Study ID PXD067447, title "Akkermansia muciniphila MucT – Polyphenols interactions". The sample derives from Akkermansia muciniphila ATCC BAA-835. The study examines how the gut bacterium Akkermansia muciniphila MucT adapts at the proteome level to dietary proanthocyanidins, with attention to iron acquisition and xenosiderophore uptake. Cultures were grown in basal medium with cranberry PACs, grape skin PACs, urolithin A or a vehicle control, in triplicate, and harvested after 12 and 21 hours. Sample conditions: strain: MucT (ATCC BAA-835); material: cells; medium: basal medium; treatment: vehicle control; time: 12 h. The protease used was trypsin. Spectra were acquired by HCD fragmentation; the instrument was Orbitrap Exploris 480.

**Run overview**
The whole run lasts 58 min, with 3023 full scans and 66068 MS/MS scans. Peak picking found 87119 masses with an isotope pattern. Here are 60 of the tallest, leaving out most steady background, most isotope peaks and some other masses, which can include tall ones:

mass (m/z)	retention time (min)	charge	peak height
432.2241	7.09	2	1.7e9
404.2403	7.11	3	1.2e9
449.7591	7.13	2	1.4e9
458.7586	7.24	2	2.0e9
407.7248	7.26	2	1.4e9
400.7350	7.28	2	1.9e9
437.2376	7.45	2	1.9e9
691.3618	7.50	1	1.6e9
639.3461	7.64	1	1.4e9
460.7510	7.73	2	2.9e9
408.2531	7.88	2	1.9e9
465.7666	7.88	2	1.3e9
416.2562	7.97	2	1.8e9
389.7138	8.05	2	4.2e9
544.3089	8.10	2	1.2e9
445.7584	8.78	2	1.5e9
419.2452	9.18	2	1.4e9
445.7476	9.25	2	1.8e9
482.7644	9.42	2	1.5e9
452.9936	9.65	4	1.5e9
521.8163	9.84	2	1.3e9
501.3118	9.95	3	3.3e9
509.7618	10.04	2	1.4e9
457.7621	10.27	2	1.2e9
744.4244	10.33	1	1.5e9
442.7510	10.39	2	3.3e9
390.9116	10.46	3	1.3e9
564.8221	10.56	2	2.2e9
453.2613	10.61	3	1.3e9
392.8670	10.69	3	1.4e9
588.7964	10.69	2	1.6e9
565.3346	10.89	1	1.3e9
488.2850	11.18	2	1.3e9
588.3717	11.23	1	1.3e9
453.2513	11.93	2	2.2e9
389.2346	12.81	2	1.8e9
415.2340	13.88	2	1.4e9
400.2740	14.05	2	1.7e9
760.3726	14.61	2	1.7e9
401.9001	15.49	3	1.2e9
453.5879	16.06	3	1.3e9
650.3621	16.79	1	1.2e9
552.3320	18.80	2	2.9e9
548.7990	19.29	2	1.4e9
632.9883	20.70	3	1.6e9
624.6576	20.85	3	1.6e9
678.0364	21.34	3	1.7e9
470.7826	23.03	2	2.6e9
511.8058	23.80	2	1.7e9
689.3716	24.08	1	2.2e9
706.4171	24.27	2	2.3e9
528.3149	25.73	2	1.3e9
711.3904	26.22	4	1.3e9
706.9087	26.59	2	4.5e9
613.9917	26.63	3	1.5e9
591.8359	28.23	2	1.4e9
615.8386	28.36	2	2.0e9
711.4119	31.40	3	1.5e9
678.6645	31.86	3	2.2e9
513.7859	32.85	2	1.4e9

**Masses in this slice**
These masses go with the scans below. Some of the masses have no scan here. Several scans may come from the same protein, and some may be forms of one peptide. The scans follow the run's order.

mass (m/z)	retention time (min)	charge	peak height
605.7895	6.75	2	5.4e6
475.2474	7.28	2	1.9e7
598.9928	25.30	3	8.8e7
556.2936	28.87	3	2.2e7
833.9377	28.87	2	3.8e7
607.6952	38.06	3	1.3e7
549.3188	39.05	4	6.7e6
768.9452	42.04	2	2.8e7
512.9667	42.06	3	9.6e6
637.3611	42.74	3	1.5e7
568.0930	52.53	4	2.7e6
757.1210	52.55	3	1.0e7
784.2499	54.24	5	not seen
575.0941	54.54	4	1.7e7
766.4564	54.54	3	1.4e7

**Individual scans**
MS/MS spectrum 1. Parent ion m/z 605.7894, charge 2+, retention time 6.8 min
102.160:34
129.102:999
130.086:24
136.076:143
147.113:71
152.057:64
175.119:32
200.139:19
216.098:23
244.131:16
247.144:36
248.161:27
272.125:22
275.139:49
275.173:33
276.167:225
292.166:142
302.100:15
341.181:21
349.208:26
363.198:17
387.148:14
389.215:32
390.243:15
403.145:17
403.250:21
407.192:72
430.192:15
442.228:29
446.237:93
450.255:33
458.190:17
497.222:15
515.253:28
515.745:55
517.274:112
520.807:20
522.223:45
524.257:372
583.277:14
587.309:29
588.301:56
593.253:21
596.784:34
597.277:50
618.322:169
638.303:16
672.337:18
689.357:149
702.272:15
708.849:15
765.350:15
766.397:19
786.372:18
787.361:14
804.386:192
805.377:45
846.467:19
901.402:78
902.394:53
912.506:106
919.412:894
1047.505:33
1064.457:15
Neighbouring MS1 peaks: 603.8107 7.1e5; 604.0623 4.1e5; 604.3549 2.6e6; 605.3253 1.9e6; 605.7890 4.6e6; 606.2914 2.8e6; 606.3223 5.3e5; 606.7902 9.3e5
Explained peaks:
| m/z | ion |
|---|---|
| 147.113 | y1 |
| 275.173 | y3 |
| 389.215 | y4 |
| 446.237 | y5 |
| 517.274 | y6 |
| 618.322 | y7 |
| 689.357 | y8 |
| 804.386 | y9 |
| 919.412 | y10 |
| 1047.505 | y11 |
| 524.257 | y11++ |
| 292.166 | b2 |
| 407.192 | b3 |
| 522.223 | b4 |
| 593.253 | b5 |
| 765.350 | b7 |
| 497.222 | b10++ |
| 1064.457 | b11 |
| 129.102 | y1-H2O |
| 130.086 | y1-NH3 |
| 200.139 | y2-H2O |
| 672.337 | y8-NH3 |
| 786.372 | y9-H2O |
| 787.361 | y9-NH3 |
| 901.402 | y10-H2O |
| 902.394 | y10-NH3 |
| 515.253 | y11-H2O++ |
| 515.745 | y11-NH3++ |
| 275.139 | b2-NH3 |
| 596.784 | prec-H2O++ |
| 597.277 | prec-NH3++ |
| 244.131 | int KD |
| 302.100 | int DDA |
| 403.145 | int DDAT |
| 430.192 | int KDDA |
| 136.076 | imm(Y) |
Matches:
1. YKDDATAGNGAK, probability 99%
Protein: Phosphoribosylaminoimidazole-succinocarboxamide synthase (purC, B2UP00)

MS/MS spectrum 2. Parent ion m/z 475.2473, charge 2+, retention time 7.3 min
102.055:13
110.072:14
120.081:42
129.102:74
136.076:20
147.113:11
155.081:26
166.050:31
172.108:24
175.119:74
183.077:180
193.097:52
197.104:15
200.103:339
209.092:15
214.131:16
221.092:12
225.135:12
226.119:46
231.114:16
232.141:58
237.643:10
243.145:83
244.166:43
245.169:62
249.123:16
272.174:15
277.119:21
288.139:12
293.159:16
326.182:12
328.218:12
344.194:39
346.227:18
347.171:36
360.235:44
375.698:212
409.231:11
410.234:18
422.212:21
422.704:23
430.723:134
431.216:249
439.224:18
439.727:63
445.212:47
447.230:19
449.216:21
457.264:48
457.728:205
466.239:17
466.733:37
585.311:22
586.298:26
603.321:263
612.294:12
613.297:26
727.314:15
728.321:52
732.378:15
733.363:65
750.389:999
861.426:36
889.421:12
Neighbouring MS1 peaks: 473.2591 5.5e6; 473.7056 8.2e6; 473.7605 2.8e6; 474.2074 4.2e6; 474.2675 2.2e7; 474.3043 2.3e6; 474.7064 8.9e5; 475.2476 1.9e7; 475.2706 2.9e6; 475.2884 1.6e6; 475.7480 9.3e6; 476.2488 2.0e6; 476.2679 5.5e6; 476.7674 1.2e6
Explained peaks:
| m/z | ion |
|---|---|
| 175.119 | y1 |
| 232.141 | y2 |
| 360.235 | y3 |
| 237.643 | y4++ |
| 603.321 | y5 |
| 750.389 | y6 |
| 375.698 | y6++ |
| 439.727 | y7++ |
| 200.103 | b2 |
| 347.171 | b3 |
| 214.131 | y2-H2O |
| 585.311 | y5-H2O |
| 586.298 | y5-NH3 |
| 293.159 | y5-H2O++ |
| 732.378 | y6-H2O |
| 733.363 | y6-NH3 |
| 861.426 | y7-NH3 |
| 430.723 | y7-H2O++ |
| 431.216 | y7-NH3++ |
| 183.077 | b2-NH3 |
| 172.108 | a2 |
| 466.239 | prec-H2O++ |
| 466.733 | prec-NH3++ |
| 243.145 | int NK |
| 249.123 | int FE-CO |
| 277.119 | int FE |
| 102.055 | imm(E) |
| 120.081 | imm(F) |
Matches:
1. AQFENKGR, probability 99%
Protein: Phosphoribosylaminoimidazole-succinocarboxamide synthase (purC, B2UP00)

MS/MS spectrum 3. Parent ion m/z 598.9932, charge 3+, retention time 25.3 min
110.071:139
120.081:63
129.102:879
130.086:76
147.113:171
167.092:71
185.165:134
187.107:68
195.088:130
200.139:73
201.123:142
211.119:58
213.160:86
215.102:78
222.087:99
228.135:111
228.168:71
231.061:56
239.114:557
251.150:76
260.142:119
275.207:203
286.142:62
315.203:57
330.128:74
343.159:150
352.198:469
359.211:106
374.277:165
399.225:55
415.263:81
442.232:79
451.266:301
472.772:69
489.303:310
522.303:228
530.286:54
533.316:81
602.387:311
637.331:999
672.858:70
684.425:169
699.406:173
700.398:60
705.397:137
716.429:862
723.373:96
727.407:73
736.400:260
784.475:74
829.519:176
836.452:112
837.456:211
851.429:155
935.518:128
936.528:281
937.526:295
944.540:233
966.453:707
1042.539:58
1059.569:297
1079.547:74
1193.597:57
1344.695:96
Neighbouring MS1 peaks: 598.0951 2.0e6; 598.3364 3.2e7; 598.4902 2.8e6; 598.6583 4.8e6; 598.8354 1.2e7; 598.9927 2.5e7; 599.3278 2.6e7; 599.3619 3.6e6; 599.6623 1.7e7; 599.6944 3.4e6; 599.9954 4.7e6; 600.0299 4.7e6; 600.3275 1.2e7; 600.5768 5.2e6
Explained peaks:
| m/z | ion |
|---|---|
| 147.113 | y1 |
| 275.207 | y2 |
| 374.277 | y3 |
| 489.303 | y4 |
| 602.387 | y5 |
| 716.429 | y6 |
| 829.519 | y7 |
| 415.263 | y7++ |
| 944.540 | y8 |
| 472.772 | y8++ |
| 1059.569 | y9 |
| 530.286 | y9++ |
| 1344.695 | y12 |
| 672.858 | y12++ |
| 239.114 | b2 |
| 352.198 | b3 |
| 451.266 | b4 |
| 522.303 | b5 |
| 637.331 | b6 |
| 736.400 | b7 |
| 851.429 | b8 |
| 966.453 | b9 |
| 1079.547 | b10 |
| 129.102 | y1-H2O |
| 130.086 | y1-NH3 |
| 699.406 | y6-NH3 |
| 1042.539 | y9-NH3 |
| 211.119 | a2 |
| 185.165 | int LV-CO |
| 187.107 | int DV-CO |
| 200.139 | int IN-CO |
| 213.160 | int LV |
| 215.102 | int DV |
| 228.135 | int IN |
| 231.061 | int DD |
| 251.150 | int HL |
| 286.142 | int VAD |
| 330.128 | int DVD |
| 343.159 | int DIN |
| 399.225 | int LVAD |
| 442.232 | int NIDV |
| 110.071 | imm(H) |
Matches:
1. THLVADVDDINIDVKK, probability 99%
Protein: Phosphoribosylaminoimidazole-succinocarboxamide synthase (purC, B2UP00)
Further peaks fit a co-eluting peptide: MKVLSSLASMK/2 at m/z 597.83, with b2 260.142, b3 359.211, y7 723.373, y8 836.452, y9 935.518

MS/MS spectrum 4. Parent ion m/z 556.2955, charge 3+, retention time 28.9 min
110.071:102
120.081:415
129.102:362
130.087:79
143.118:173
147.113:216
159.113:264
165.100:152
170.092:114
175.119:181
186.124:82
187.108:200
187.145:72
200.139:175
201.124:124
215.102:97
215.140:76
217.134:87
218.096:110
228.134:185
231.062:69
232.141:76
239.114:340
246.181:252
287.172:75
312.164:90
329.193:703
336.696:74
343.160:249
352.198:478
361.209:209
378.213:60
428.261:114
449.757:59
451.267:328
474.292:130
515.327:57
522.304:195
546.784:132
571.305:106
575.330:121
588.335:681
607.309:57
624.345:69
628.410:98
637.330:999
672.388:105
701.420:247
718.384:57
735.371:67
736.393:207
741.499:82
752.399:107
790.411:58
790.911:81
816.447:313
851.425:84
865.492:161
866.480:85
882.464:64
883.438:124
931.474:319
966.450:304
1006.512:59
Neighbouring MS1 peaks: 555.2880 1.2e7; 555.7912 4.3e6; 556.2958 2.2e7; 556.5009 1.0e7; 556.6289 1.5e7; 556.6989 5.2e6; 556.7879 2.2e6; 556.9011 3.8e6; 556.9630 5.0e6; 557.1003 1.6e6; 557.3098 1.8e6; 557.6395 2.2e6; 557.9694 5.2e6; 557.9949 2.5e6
Relative to scan 3, this peptide measures about 128.09 Da lighter. Shared peaks include that scan's b3, b4, b5, b6, b7, b8, b9 and y1. Moved by the same mass: scan 3's y3 to 246.181 (y2 here), y4 to 361.209 (y3 here), y5 to 474.292 (y4 here), y6 to 588.335 (y5 here), y7 to 701.420 (y6 here).
Explained peaks:
| m/z | ion |
|---|---|
| 147.113 | y1 |
| 246.181 | y2 |
| 361.209 | y3 |
| 474.292 | y4 |
| 588.335 | y5 |
| 701.420 | y6 |
| 816.447 | y7 |
| 931.474 | y8 |
| 239.114 | b2 |
| 352.198 | b3 |
| 451.267 | b4 |
| 522.304 | b5 |
| 637.330 | b6 |
| 736.393 | b7 |
| 851.425 | b8 |
| 966.450 | b9 |
| 129.102 | y1-H2O |
| 130.087 | y1-NH3 |
| 571.305 | y5-NH3 |
| 217.134 | b4-H2O++ |
| 718.384 | b7-H2O |
| 200.139 | int IN-CO |
| 215.102 | int DV |
| 228.134 | int IN |
| 231.062 | int DD |
| 343.160 | int DIN |
| 110.071 | imm(H) |
Matches:
1. THLVADVDDINIDVK, probability 99%
Protein: Phosphoribosylaminoimidazole-succinocarboxamide synthase (purC, B2UP00)
Further peaks fit a co-eluting peptide: SVTGKPIKFSGEGEKLDQFGPFVPGR/5 at m/z 556.30, with y1 175.119, b2 187.108, y2 232.141, y3 329.193, y4 428.261, y5 575.330, y6 672.388

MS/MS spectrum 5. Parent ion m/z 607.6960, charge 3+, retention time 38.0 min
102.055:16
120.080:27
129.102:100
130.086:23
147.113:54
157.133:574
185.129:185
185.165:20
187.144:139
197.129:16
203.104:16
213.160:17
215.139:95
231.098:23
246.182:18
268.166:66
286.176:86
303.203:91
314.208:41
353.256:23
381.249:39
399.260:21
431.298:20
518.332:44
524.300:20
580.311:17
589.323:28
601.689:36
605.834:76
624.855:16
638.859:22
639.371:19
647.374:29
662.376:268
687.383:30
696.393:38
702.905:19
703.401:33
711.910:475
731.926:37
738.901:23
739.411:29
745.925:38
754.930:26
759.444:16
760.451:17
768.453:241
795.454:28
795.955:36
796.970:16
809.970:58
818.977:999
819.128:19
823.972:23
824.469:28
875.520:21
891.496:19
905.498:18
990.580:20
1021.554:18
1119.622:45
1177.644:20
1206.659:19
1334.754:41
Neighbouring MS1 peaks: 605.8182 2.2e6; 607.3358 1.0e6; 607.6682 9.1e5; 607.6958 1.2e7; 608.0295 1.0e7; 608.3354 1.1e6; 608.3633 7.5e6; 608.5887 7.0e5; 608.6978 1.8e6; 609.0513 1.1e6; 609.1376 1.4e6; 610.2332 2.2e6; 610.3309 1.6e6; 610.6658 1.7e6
Explained peaks:
| m/z | ion |
|---|---|
| 147.113 | y1 |
| 246.182 | y2 |
| 303.203 | y3 |
| 431.298 | y4 |
| 518.332 | y5 |
| 647.374 | y6 |
| 760.451 | y7 |
| 891.496 | y8 |
| 524.300 | y9++ |
| 605.834 | y10++ |
| 662.376 | y11++ |
| 711.910 | y12++ |
| 768.453 | y13++ |
| 818.977 | y14++ |
| 875.520 | y15++ |
| 185.129 | b2 |
| 286.176 | b3 |
| 399.260 | b4 |
| 129.102 | y1-H2O |
| 130.086 | y1-NH3 |
| 702.905 | y12-H2O++ |
| 703.401 | y12-NH3++ |
| 759.444 | y13-H2O++ |
| 809.970 | y14-H2O++ |
| 268.166 | b3-H2O |
| 381.249 | b4-H2O |
| 687.383 | b12-NH3++ |
| 157.133 | a2 |
| 601.689 | prec-H2O+++ |
| 185.165 | int LV-CO |
| 187.144 | int IT-CO |
| 197.129 | int IT-H2O |
| 213.160 | int LV |
| 215.139 | int IT |
| 314.208 | int TLV |
| 102.055 | imm(E) |
Matches:
1. AITLVIYRMLESKGVK, probability 99%
Protein: Phosphoribosylaminoimidazole-succinocarboxamide synthase (purC, B2UP00)

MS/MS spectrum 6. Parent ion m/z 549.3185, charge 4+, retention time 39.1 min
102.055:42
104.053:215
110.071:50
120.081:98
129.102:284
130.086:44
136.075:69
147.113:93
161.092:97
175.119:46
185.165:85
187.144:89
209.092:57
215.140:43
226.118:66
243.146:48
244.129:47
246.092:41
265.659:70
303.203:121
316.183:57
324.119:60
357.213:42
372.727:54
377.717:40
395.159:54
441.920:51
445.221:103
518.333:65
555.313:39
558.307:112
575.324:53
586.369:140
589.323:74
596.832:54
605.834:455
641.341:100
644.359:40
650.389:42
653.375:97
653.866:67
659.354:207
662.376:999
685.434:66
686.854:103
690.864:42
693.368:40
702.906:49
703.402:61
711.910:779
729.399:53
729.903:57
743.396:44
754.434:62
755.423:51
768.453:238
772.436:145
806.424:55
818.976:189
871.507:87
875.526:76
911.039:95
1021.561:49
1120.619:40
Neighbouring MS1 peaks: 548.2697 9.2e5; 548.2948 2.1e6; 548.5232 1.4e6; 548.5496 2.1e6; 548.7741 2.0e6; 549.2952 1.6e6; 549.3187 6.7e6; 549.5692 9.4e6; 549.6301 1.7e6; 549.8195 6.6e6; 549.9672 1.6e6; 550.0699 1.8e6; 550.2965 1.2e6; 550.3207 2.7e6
Against scan 5, this peptide measures about 373.18 Da heavier. The peaks in common include scan 5's y3, y5, y10++, y11++, y12++, y13++, y14++ and y15++. Moved by the same mass: that scan's b2 to 558.307 (b5 here), b3 to 659.354 (b6 here), b4 to 772.436 (b7 here).
Explained peaks:
| m/z | ion |
|---|---|
| 147.113 | y1 |
| 303.203 | y3 |
| 518.333 | y5 |
| 605.834 | y10++ |
| 662.376 | y11++ |
| 441.920 | y11+++ |
| 711.910 | y12++ |
| 768.453 | y13++ |
| 818.976 | y14++ |
| 875.526 | y15++ |
| 911.039 | y16++ |
| 650.389 | y17+++ |
| 246.092 | b2 |
| 445.221 | b4 |
| 558.307 | b5 |
| 659.354 | b6 |
| 772.436 | b7 |
| 871.507 | b8 |
| 129.102 | y1-H2O |
| 130.086 | y1-NH3 |
| 596.832 | y10-H2O++ |
| 653.375 | y11-H2O++ |
| 653.866 | y11-NH3++ |
| 702.906 | y12-H2O++ |
| 703.402 | y12-NH3++ |
| 641.341 | b6-H2O |
| 754.434 | b7-H2O |
| 377.717 | b7-H2O++ |
| 187.144 | int IT-CO |
| 215.140 | int IT |
| 243.146 | int NK |
| 102.055 | imm(E) |
| 104.053 | imm(M) |
| 136.075 | imm(Y) |
Matches:
1. MNKAITLVIYRMLESKGVK, probability 99%
Protein: Phosphoribosylaminoimidazole-succinocarboxamide synthase (purC, B2UP00)

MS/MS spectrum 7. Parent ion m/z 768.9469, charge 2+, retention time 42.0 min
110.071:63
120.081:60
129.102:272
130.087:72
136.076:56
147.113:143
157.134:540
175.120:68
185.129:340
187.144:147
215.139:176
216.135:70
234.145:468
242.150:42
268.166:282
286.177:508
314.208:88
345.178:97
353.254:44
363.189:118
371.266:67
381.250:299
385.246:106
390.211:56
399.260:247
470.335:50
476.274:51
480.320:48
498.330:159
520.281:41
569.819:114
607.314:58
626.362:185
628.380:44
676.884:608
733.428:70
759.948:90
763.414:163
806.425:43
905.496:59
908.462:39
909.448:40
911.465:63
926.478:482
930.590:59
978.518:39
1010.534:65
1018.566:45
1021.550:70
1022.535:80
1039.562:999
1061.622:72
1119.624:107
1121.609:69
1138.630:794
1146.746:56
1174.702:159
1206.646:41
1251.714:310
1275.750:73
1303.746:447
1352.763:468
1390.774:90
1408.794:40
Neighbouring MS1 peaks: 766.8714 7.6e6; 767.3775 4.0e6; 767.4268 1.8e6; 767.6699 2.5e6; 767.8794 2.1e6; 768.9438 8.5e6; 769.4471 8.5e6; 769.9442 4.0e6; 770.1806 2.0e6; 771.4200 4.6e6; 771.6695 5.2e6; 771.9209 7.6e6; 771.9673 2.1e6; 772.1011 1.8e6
Compared with scan 5, this peptide measures about 284.19 Da lighter. The peaks in common include that scan's b2, b3, b4 and y1. Moved by the same mass, divided by the ion's charge: scan 5's y5 to 234.145 (y2 here), y6 to 363.189 (y3 here), y7 to 476.274 (y4 here), y8 to 607.314 (y5 here), y11++ to 520.281 (y8++ here).
Explained peaks:
| m/z | ion |
|---|---|
| 147.113 | y1 |
| 234.145 | y2 |
| 363.189 | y3 |
| 476.274 | y4 |
| 607.314 | y5 |
| 763.414 | y6 |
| 926.478 | y7 |
| 1039.562 | y8 |
| 520.281 | y8++ |
| 1138.630 | y9 |
| 569.819 | y9++ |
| 1251.714 | y10 |
| 626.362 | y10++ |
| 1352.763 | y11 |
| 676.884 | y11++ |
| 733.428 | y12++ |
| 185.129 | b2 |
| 286.177 | b3 |
| 399.260 | b4 |
| 498.330 | b5 |
| 1061.622 | b9 |
| 1174.702 | b10 |
| 1303.746 | b11 |
| 1390.774 | b12 |
| 129.102 | y1-H2O |
| 130.087 | y1-NH3 |
| 216.135 | y2-H2O |
| 345.178 | y3-H2O |
| 908.462 | y7-H2O |
| 909.448 | y7-NH3 |
| 1021.550 | y8-H2O |
| 1022.535 | y8-NH3 |
| 1121.609 | y9-NH3 |
| 268.166 | b3-H2O |
| 381.250 | b4-H2O |
| 480.320 | b5-H2O |
| 157.134 | a2 |
| 371.266 | a4 |
| 470.335 | a5 |
| 1275.750 | a11 |
| 187.144 | int IT-CO |
| 215.139 | int IT |
| 314.208 | int TLV |
| 136.076 | imm(Y) |
Matches:
1. AITLVIYRMLESK, probability 99%
Protein: Phosphoribosylaminoimidazole-succinocarboxamide synthase (purC, B2UP00)

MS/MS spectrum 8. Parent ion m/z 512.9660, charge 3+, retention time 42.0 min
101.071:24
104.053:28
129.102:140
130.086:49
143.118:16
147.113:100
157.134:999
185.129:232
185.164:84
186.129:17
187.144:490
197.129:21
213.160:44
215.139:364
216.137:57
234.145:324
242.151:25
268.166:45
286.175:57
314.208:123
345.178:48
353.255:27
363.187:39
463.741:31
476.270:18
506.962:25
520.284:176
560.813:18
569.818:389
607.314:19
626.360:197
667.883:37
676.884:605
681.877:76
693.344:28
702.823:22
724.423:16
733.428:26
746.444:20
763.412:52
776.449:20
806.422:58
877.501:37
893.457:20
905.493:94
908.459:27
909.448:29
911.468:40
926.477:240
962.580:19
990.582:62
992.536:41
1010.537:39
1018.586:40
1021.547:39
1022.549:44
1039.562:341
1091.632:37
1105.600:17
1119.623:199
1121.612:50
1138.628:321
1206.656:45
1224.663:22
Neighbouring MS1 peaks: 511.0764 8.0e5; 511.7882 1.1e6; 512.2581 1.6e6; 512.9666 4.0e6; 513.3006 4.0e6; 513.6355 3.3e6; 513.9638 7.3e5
The same neutral mass as scan 7, at another charge and at about the same time. Shared peaks include scan 7's y7, y8, y8++, y9, y9++, y10++, y11++ and y12++.
Explained peaks:
| m/z | ion |
|---|---|
| 147.113 | y1 |
| 234.145 | y2 |
| 363.187 | y3 |
| 476.270 | y4 |
| 607.314 | y5 |
| 763.412 | y6 |
| 926.477 | y7 |
| 463.741 | y7++ |
| 1039.562 | y8 |
| 520.284 | y8++ |
| 1138.628 | y9 |
| 569.818 | y9++ |
| 626.360 | y10++ |
| 676.884 | y11++ |
| 733.428 | y12++ |
| 185.129 | b2 |
| 286.175 | b3 |
| 129.102 | y1-H2O |
| 130.086 | y1-NH3 |
| 216.137 | y2-H2O |
| 345.178 | y3-H2O |
| 908.459 | y7-H2O |
| 909.448 | y7-NH3 |
| 1021.547 | y8-H2O |
| 1121.612 | y9-NH3 |
| 560.813 | y9-H2O++ |
| 667.883 | y11-H2O++ |
| 724.423 | y12-H2O++ |
| 268.166 | b3-H2O |
| 157.134 | a2 |
| 506.962 | prec-H2O+++ |
| 185.164 | int LV-CO |
| 187.144 | int IT-CO |
| 197.129 | int IT-H2O |
| 213.160 | int LV |
| 215.139 | int IT |
| 314.208 | int TLV |
| 104.053 | imm(M) |
| 1022.549 | y8-H2O isotope |
Matches:
1. AITLVIYRMLESK, probability 99%
Protein: Phosphoribosylaminoimidazole-succinocarboxamide synthase (purC, B2UP00)

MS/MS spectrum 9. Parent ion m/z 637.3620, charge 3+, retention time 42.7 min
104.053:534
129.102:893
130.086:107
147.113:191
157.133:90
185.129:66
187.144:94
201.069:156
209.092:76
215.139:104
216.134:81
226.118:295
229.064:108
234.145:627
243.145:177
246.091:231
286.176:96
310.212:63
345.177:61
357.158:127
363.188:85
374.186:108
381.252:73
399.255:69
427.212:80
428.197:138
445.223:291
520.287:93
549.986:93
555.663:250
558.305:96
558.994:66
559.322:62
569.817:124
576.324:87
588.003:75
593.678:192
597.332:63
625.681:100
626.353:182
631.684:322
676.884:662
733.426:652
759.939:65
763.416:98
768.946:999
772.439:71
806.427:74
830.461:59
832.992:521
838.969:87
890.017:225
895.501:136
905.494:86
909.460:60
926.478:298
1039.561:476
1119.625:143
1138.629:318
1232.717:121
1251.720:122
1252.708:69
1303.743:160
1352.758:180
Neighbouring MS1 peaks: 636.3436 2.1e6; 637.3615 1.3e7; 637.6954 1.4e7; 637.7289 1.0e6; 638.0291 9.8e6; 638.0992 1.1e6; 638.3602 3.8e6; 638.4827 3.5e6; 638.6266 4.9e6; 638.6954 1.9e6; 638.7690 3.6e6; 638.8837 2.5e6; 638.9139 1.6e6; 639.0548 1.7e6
Against scan 6, this peptide measures about 284.18 Da lighter. Shared peaks include that scan's b2, b4, b5, b7 and y1. Moved by the same mass, divided by the ion's charge: that scan's y5 to 234.145 (y2 here), y11++ to 520.287 (y8++ here), y12++ to 569.817 (y9++ here), y14++ to 676.884 (y11++ here), y15++ to 733.426 (y12++ here).
Explained peaks:
| m/z | ion |
|---|---|
| 147.113 | y1 |
| 234.145 | y2 |
| 363.188 | y3 |
| 763.416 | y6 |
| 926.478 | y7 |
| 1039.561 | y8 |
| 520.287 | y8++ |
| 1138.629 | y9 |
| 569.817 | y9++ |
| 1251.720 | y10 |
| 1352.758 | y11 |
| 676.884 | y11++ |
| 733.426 | y12++ |
| 768.946 | y13++ |
| 832.992 | y14++ |
| 555.663 | y14+++ |
| 890.017 | y15++ |
| 593.678 | y15+++ |
| 246.091 | b2 |
| 374.186 | b3 |
| 445.223 | b4 |
| 558.305 | b5 |
| 772.439 | b7 |
| 838.969 | b14++ |
| 129.102 | y1-H2O |
| 130.086 | y1-NH3 |
| 216.134 | y2-H2O |
| 345.177 | y3-H2O |
| 759.939 | y13-H2O++ |
| 229.064 | b2-NH3 |
| 357.158 | b3-NH3 |
| 427.212 | b4-H2O |
| 428.197 | b4-NH3 |
| 631.684 | prec-NH3+++ |
| 157.133 | int AI-CO |
| 185.129 | int AI |
| 187.144 | int IT-CO |
| 215.139 | int IT |
| 243.145 | int NK |
| 286.176 | int AIT |
| 104.053 | imm(M) |
Matches:
1. MNKAITLVIYRMLESK, probability 99%
Protein: Phosphoribosylaminoimidazole-succinocarboxamide synthase (purC, B2UP00)

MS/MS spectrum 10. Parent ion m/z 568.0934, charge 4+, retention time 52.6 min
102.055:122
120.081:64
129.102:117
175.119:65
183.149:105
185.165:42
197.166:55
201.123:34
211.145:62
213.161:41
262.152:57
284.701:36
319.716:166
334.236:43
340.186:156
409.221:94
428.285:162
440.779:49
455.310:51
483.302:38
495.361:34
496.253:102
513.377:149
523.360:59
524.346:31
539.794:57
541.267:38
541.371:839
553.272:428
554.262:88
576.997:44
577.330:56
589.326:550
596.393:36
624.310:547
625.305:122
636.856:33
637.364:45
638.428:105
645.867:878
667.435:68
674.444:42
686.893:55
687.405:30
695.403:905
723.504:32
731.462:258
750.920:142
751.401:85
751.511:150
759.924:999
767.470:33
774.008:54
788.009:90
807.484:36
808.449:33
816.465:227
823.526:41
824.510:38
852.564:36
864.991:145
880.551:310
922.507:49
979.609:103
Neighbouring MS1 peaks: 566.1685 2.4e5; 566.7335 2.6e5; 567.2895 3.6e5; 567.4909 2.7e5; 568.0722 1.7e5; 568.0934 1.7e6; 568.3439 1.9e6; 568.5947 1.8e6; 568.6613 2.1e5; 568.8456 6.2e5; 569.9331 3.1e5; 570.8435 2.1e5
Explained peaks:
| m/z | ion |
|---|---|
| 175.119 | y1 |
| 262.152 | y2 |
| 409.221 | y3 |
| 496.253 | y4 |
| 553.272 | y5 |
| 624.310 | y6 |
| 539.794 | y10++ |
| 589.326 | y11++ |
| 645.867 | y12++ |
| 695.403 | y13++ |
| 759.924 | y14++ |
| 816.465 | y15++ |
| 864.991 | y16++ |
| 576.997 | y16+++ |
| 428.285 | b4 |
| 541.371 | b5 |
| 638.428 | b6 |
| 319.716 | b6++ |
| 751.511 | b7 |
| 880.551 | b8 |
| 440.779 | b8++ |
| 979.609 | b9 |
| 596.393 | b11++ |
| 674.444 | b12++ |
| 731.462 | b13++ |
| 788.009 | b14++ |
| 823.526 | b15++ |
| 636.856 | y12-H2O++ |
| 637.364 | y12-NH3++ |
| 686.893 | y13-NH3++ |
| 750.920 | y14-H2O++ |
| 211.145 | b2-NH3 |
| 523.360 | b5-H2O |
| 524.346 | b5-NH3 |
| 513.377 | a5 |
| 185.165 | int VI-CO |
| 201.123 | int SI |
| 213.161 | int VI |
| 340.186 | int PLE |
| 483.302 | int IVRN |
| 102.055 | imm(E) |
| 120.081 | imm(F) |
| 577.330 | y16+++ isotope |
Matches:
1. KVSILPLEVIVRNIAAGSFSR, probability 99%
Protein: Phosphoribosylaminoimidazole-succinocarboxamide synthase (purC, B2UP00)

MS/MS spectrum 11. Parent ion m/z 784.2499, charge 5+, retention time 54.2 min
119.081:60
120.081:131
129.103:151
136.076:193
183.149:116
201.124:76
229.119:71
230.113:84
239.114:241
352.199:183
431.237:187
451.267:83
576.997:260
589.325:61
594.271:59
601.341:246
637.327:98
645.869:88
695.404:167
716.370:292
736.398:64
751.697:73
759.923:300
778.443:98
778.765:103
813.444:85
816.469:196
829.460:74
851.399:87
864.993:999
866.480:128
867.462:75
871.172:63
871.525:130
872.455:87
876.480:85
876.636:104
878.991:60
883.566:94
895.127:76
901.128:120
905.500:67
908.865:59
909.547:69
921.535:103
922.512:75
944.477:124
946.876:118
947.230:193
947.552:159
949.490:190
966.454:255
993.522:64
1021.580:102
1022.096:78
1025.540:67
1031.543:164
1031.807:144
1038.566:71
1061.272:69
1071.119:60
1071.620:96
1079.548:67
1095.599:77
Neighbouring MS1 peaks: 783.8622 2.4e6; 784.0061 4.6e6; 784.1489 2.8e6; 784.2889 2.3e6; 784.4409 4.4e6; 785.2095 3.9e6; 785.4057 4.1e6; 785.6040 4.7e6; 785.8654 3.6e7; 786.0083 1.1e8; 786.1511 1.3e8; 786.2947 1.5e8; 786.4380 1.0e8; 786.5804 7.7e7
Against scan 10, the neutral mass is about 1647.87 Da heavier. Shared peaks include scan 10's y11++, y12++, y13++, y14++, y15++, y16++ and y16+++.
Explained peaks:
| m/z | ion |
|---|---|
| 589.325 | y11++ |
| 645.869 | y12++ |
| 695.404 | y13++ |
| 759.923 | y14++ |
| 816.469 | y15++ |
| 864.993 | y16++ |
| 576.997 | y16+++ |
| 921.535 | y17++ |
| 1021.580 | y19++ |
| 1071.119 | y20++ |
| 871.172 | y24+++ |
| 908.865 | y25+++ |
| 946.876 | y26+++ |
| 1061.272 | y29+++ |
| 239.114 | b2 |
| 352.199 | b3 |
| 451.267 | b4 |
| 637.327 | b6 |
| 736.398 | b7 |
| 966.454 | b9 |
| 1079.548 | b10 |
| 1038.566 | b19++ |
| 876.480 | b24+++ |
| 201.124 | int SI |
| 229.119 | int DI |
| 120.081 | imm(F) |
| 1071.620 | y20++ isotope |
Matches:
1. THLVADVDDINIDVKKVSILPLEVIVRNIAAGSFSR, probability 90%
Protein: Phosphoribosylaminoimidazole-succinocarboxamide synthase (purC, B2UP00)

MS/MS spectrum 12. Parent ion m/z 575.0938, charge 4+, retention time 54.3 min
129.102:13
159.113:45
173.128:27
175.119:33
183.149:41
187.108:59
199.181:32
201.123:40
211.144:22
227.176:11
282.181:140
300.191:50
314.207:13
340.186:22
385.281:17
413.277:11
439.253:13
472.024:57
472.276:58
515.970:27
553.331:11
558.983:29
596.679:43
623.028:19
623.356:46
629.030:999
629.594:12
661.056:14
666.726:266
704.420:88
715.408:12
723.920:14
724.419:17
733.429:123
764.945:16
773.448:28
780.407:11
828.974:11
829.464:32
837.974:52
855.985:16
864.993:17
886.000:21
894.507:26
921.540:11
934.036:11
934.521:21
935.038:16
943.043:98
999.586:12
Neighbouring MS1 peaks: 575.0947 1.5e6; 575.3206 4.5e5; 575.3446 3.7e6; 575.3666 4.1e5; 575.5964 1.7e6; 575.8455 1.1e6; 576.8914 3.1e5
Explained peaks:
| m/z | ion |
|---|---|
| 175.119 | y1 |
| 780.407 | y7 |
| 723.920 | y13++ |
| 773.448 | y14++ |
| 515.970 | y14+++ |
| 837.974 | y15++ |
| 558.983 | y15+++ |
| 894.507 | y16++ |
| 596.679 | y16+++ |
| 943.043 | y17++ |
| 629.030 | y17+++ |
| 999.586 | y18++ |
| 666.726 | y18+++ |
| 704.420 | y19+++ |
| 733.429 | y20+++ |
| 187.108 | b2 |
| 300.191 | b3 |
| 413.277 | b4 |
| 715.408 | y13-NH3++ |
| 764.945 | y14-NH3++ |
| 828.974 | y15-H2O++ |
| 829.464 | y15-NH3++ |
| 886.000 | y16-NH3++ |
| 934.036 | y17-H2O++ |
| 934.521 | y17-NH3++ |
| 282.181 | b3-H2O |
| 159.113 | a2 |
| 385.281 | a4 |
| 173.128 | int SI-CO |
| 183.149 | int LP-CO |
| 199.181 | int IL-CO |
| 201.123 | int SI |
| 211.144 | int LP |
| 227.176 | int IL |
| 314.207 | int SIL |
| 340.186 | int PLE |
| 439.253 | int PLEV |
| 724.419 | y13++ isotope |
Matches:
1. VSILPLEVIVRNIAAGSFSRR, probability 99%
Protein: Phosphoribosylaminoimidazole-succinocarboxamide synthase (purC, B2UP00)

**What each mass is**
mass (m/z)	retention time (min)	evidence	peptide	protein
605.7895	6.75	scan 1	YKDDATAGNGAK	purC
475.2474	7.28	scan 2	AQFENKGR	purC
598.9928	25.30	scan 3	THLVADVDDINIDVKK	purC
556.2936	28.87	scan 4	THLVADVDDINIDVK	purC
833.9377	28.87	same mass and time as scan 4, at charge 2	THLVADVDDINIDVK	purC
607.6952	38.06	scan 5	AITLVIYRMLESKGVK	purC
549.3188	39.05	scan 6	MNKAITLVIYRMLESKGVK	purC
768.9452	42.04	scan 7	AITLVIYRMLESK	purC
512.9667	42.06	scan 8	AITLVIYRMLESK	purC
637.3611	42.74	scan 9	MNKAITLVIYRMLESK	purC
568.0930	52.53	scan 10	KVSILPLEVIVRNIAAGSFSR	purC
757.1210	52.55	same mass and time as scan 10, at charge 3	KVSILPLEVIVRNIAAGSFSR	purC
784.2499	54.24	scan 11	THLVADVDDINIDVKKVSILPLEVIVRNIAAGSFSR	purC
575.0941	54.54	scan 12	VSILPLEVIVRNIAAGSFSRR	purC
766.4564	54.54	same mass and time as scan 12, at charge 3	VSILPLEVIVRNIAAGSFSRR	purC

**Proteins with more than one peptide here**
- Scans 1, 2, 3, 4, 5, 6, 7, 8, 9, 10, 11 and 12: 11 peptides of Phosphoribosylaminoimidazole-succinocarboxamide synthase (purC, B2UP00). These scans cover residues 25-36 and 38-101 of its 236 residues.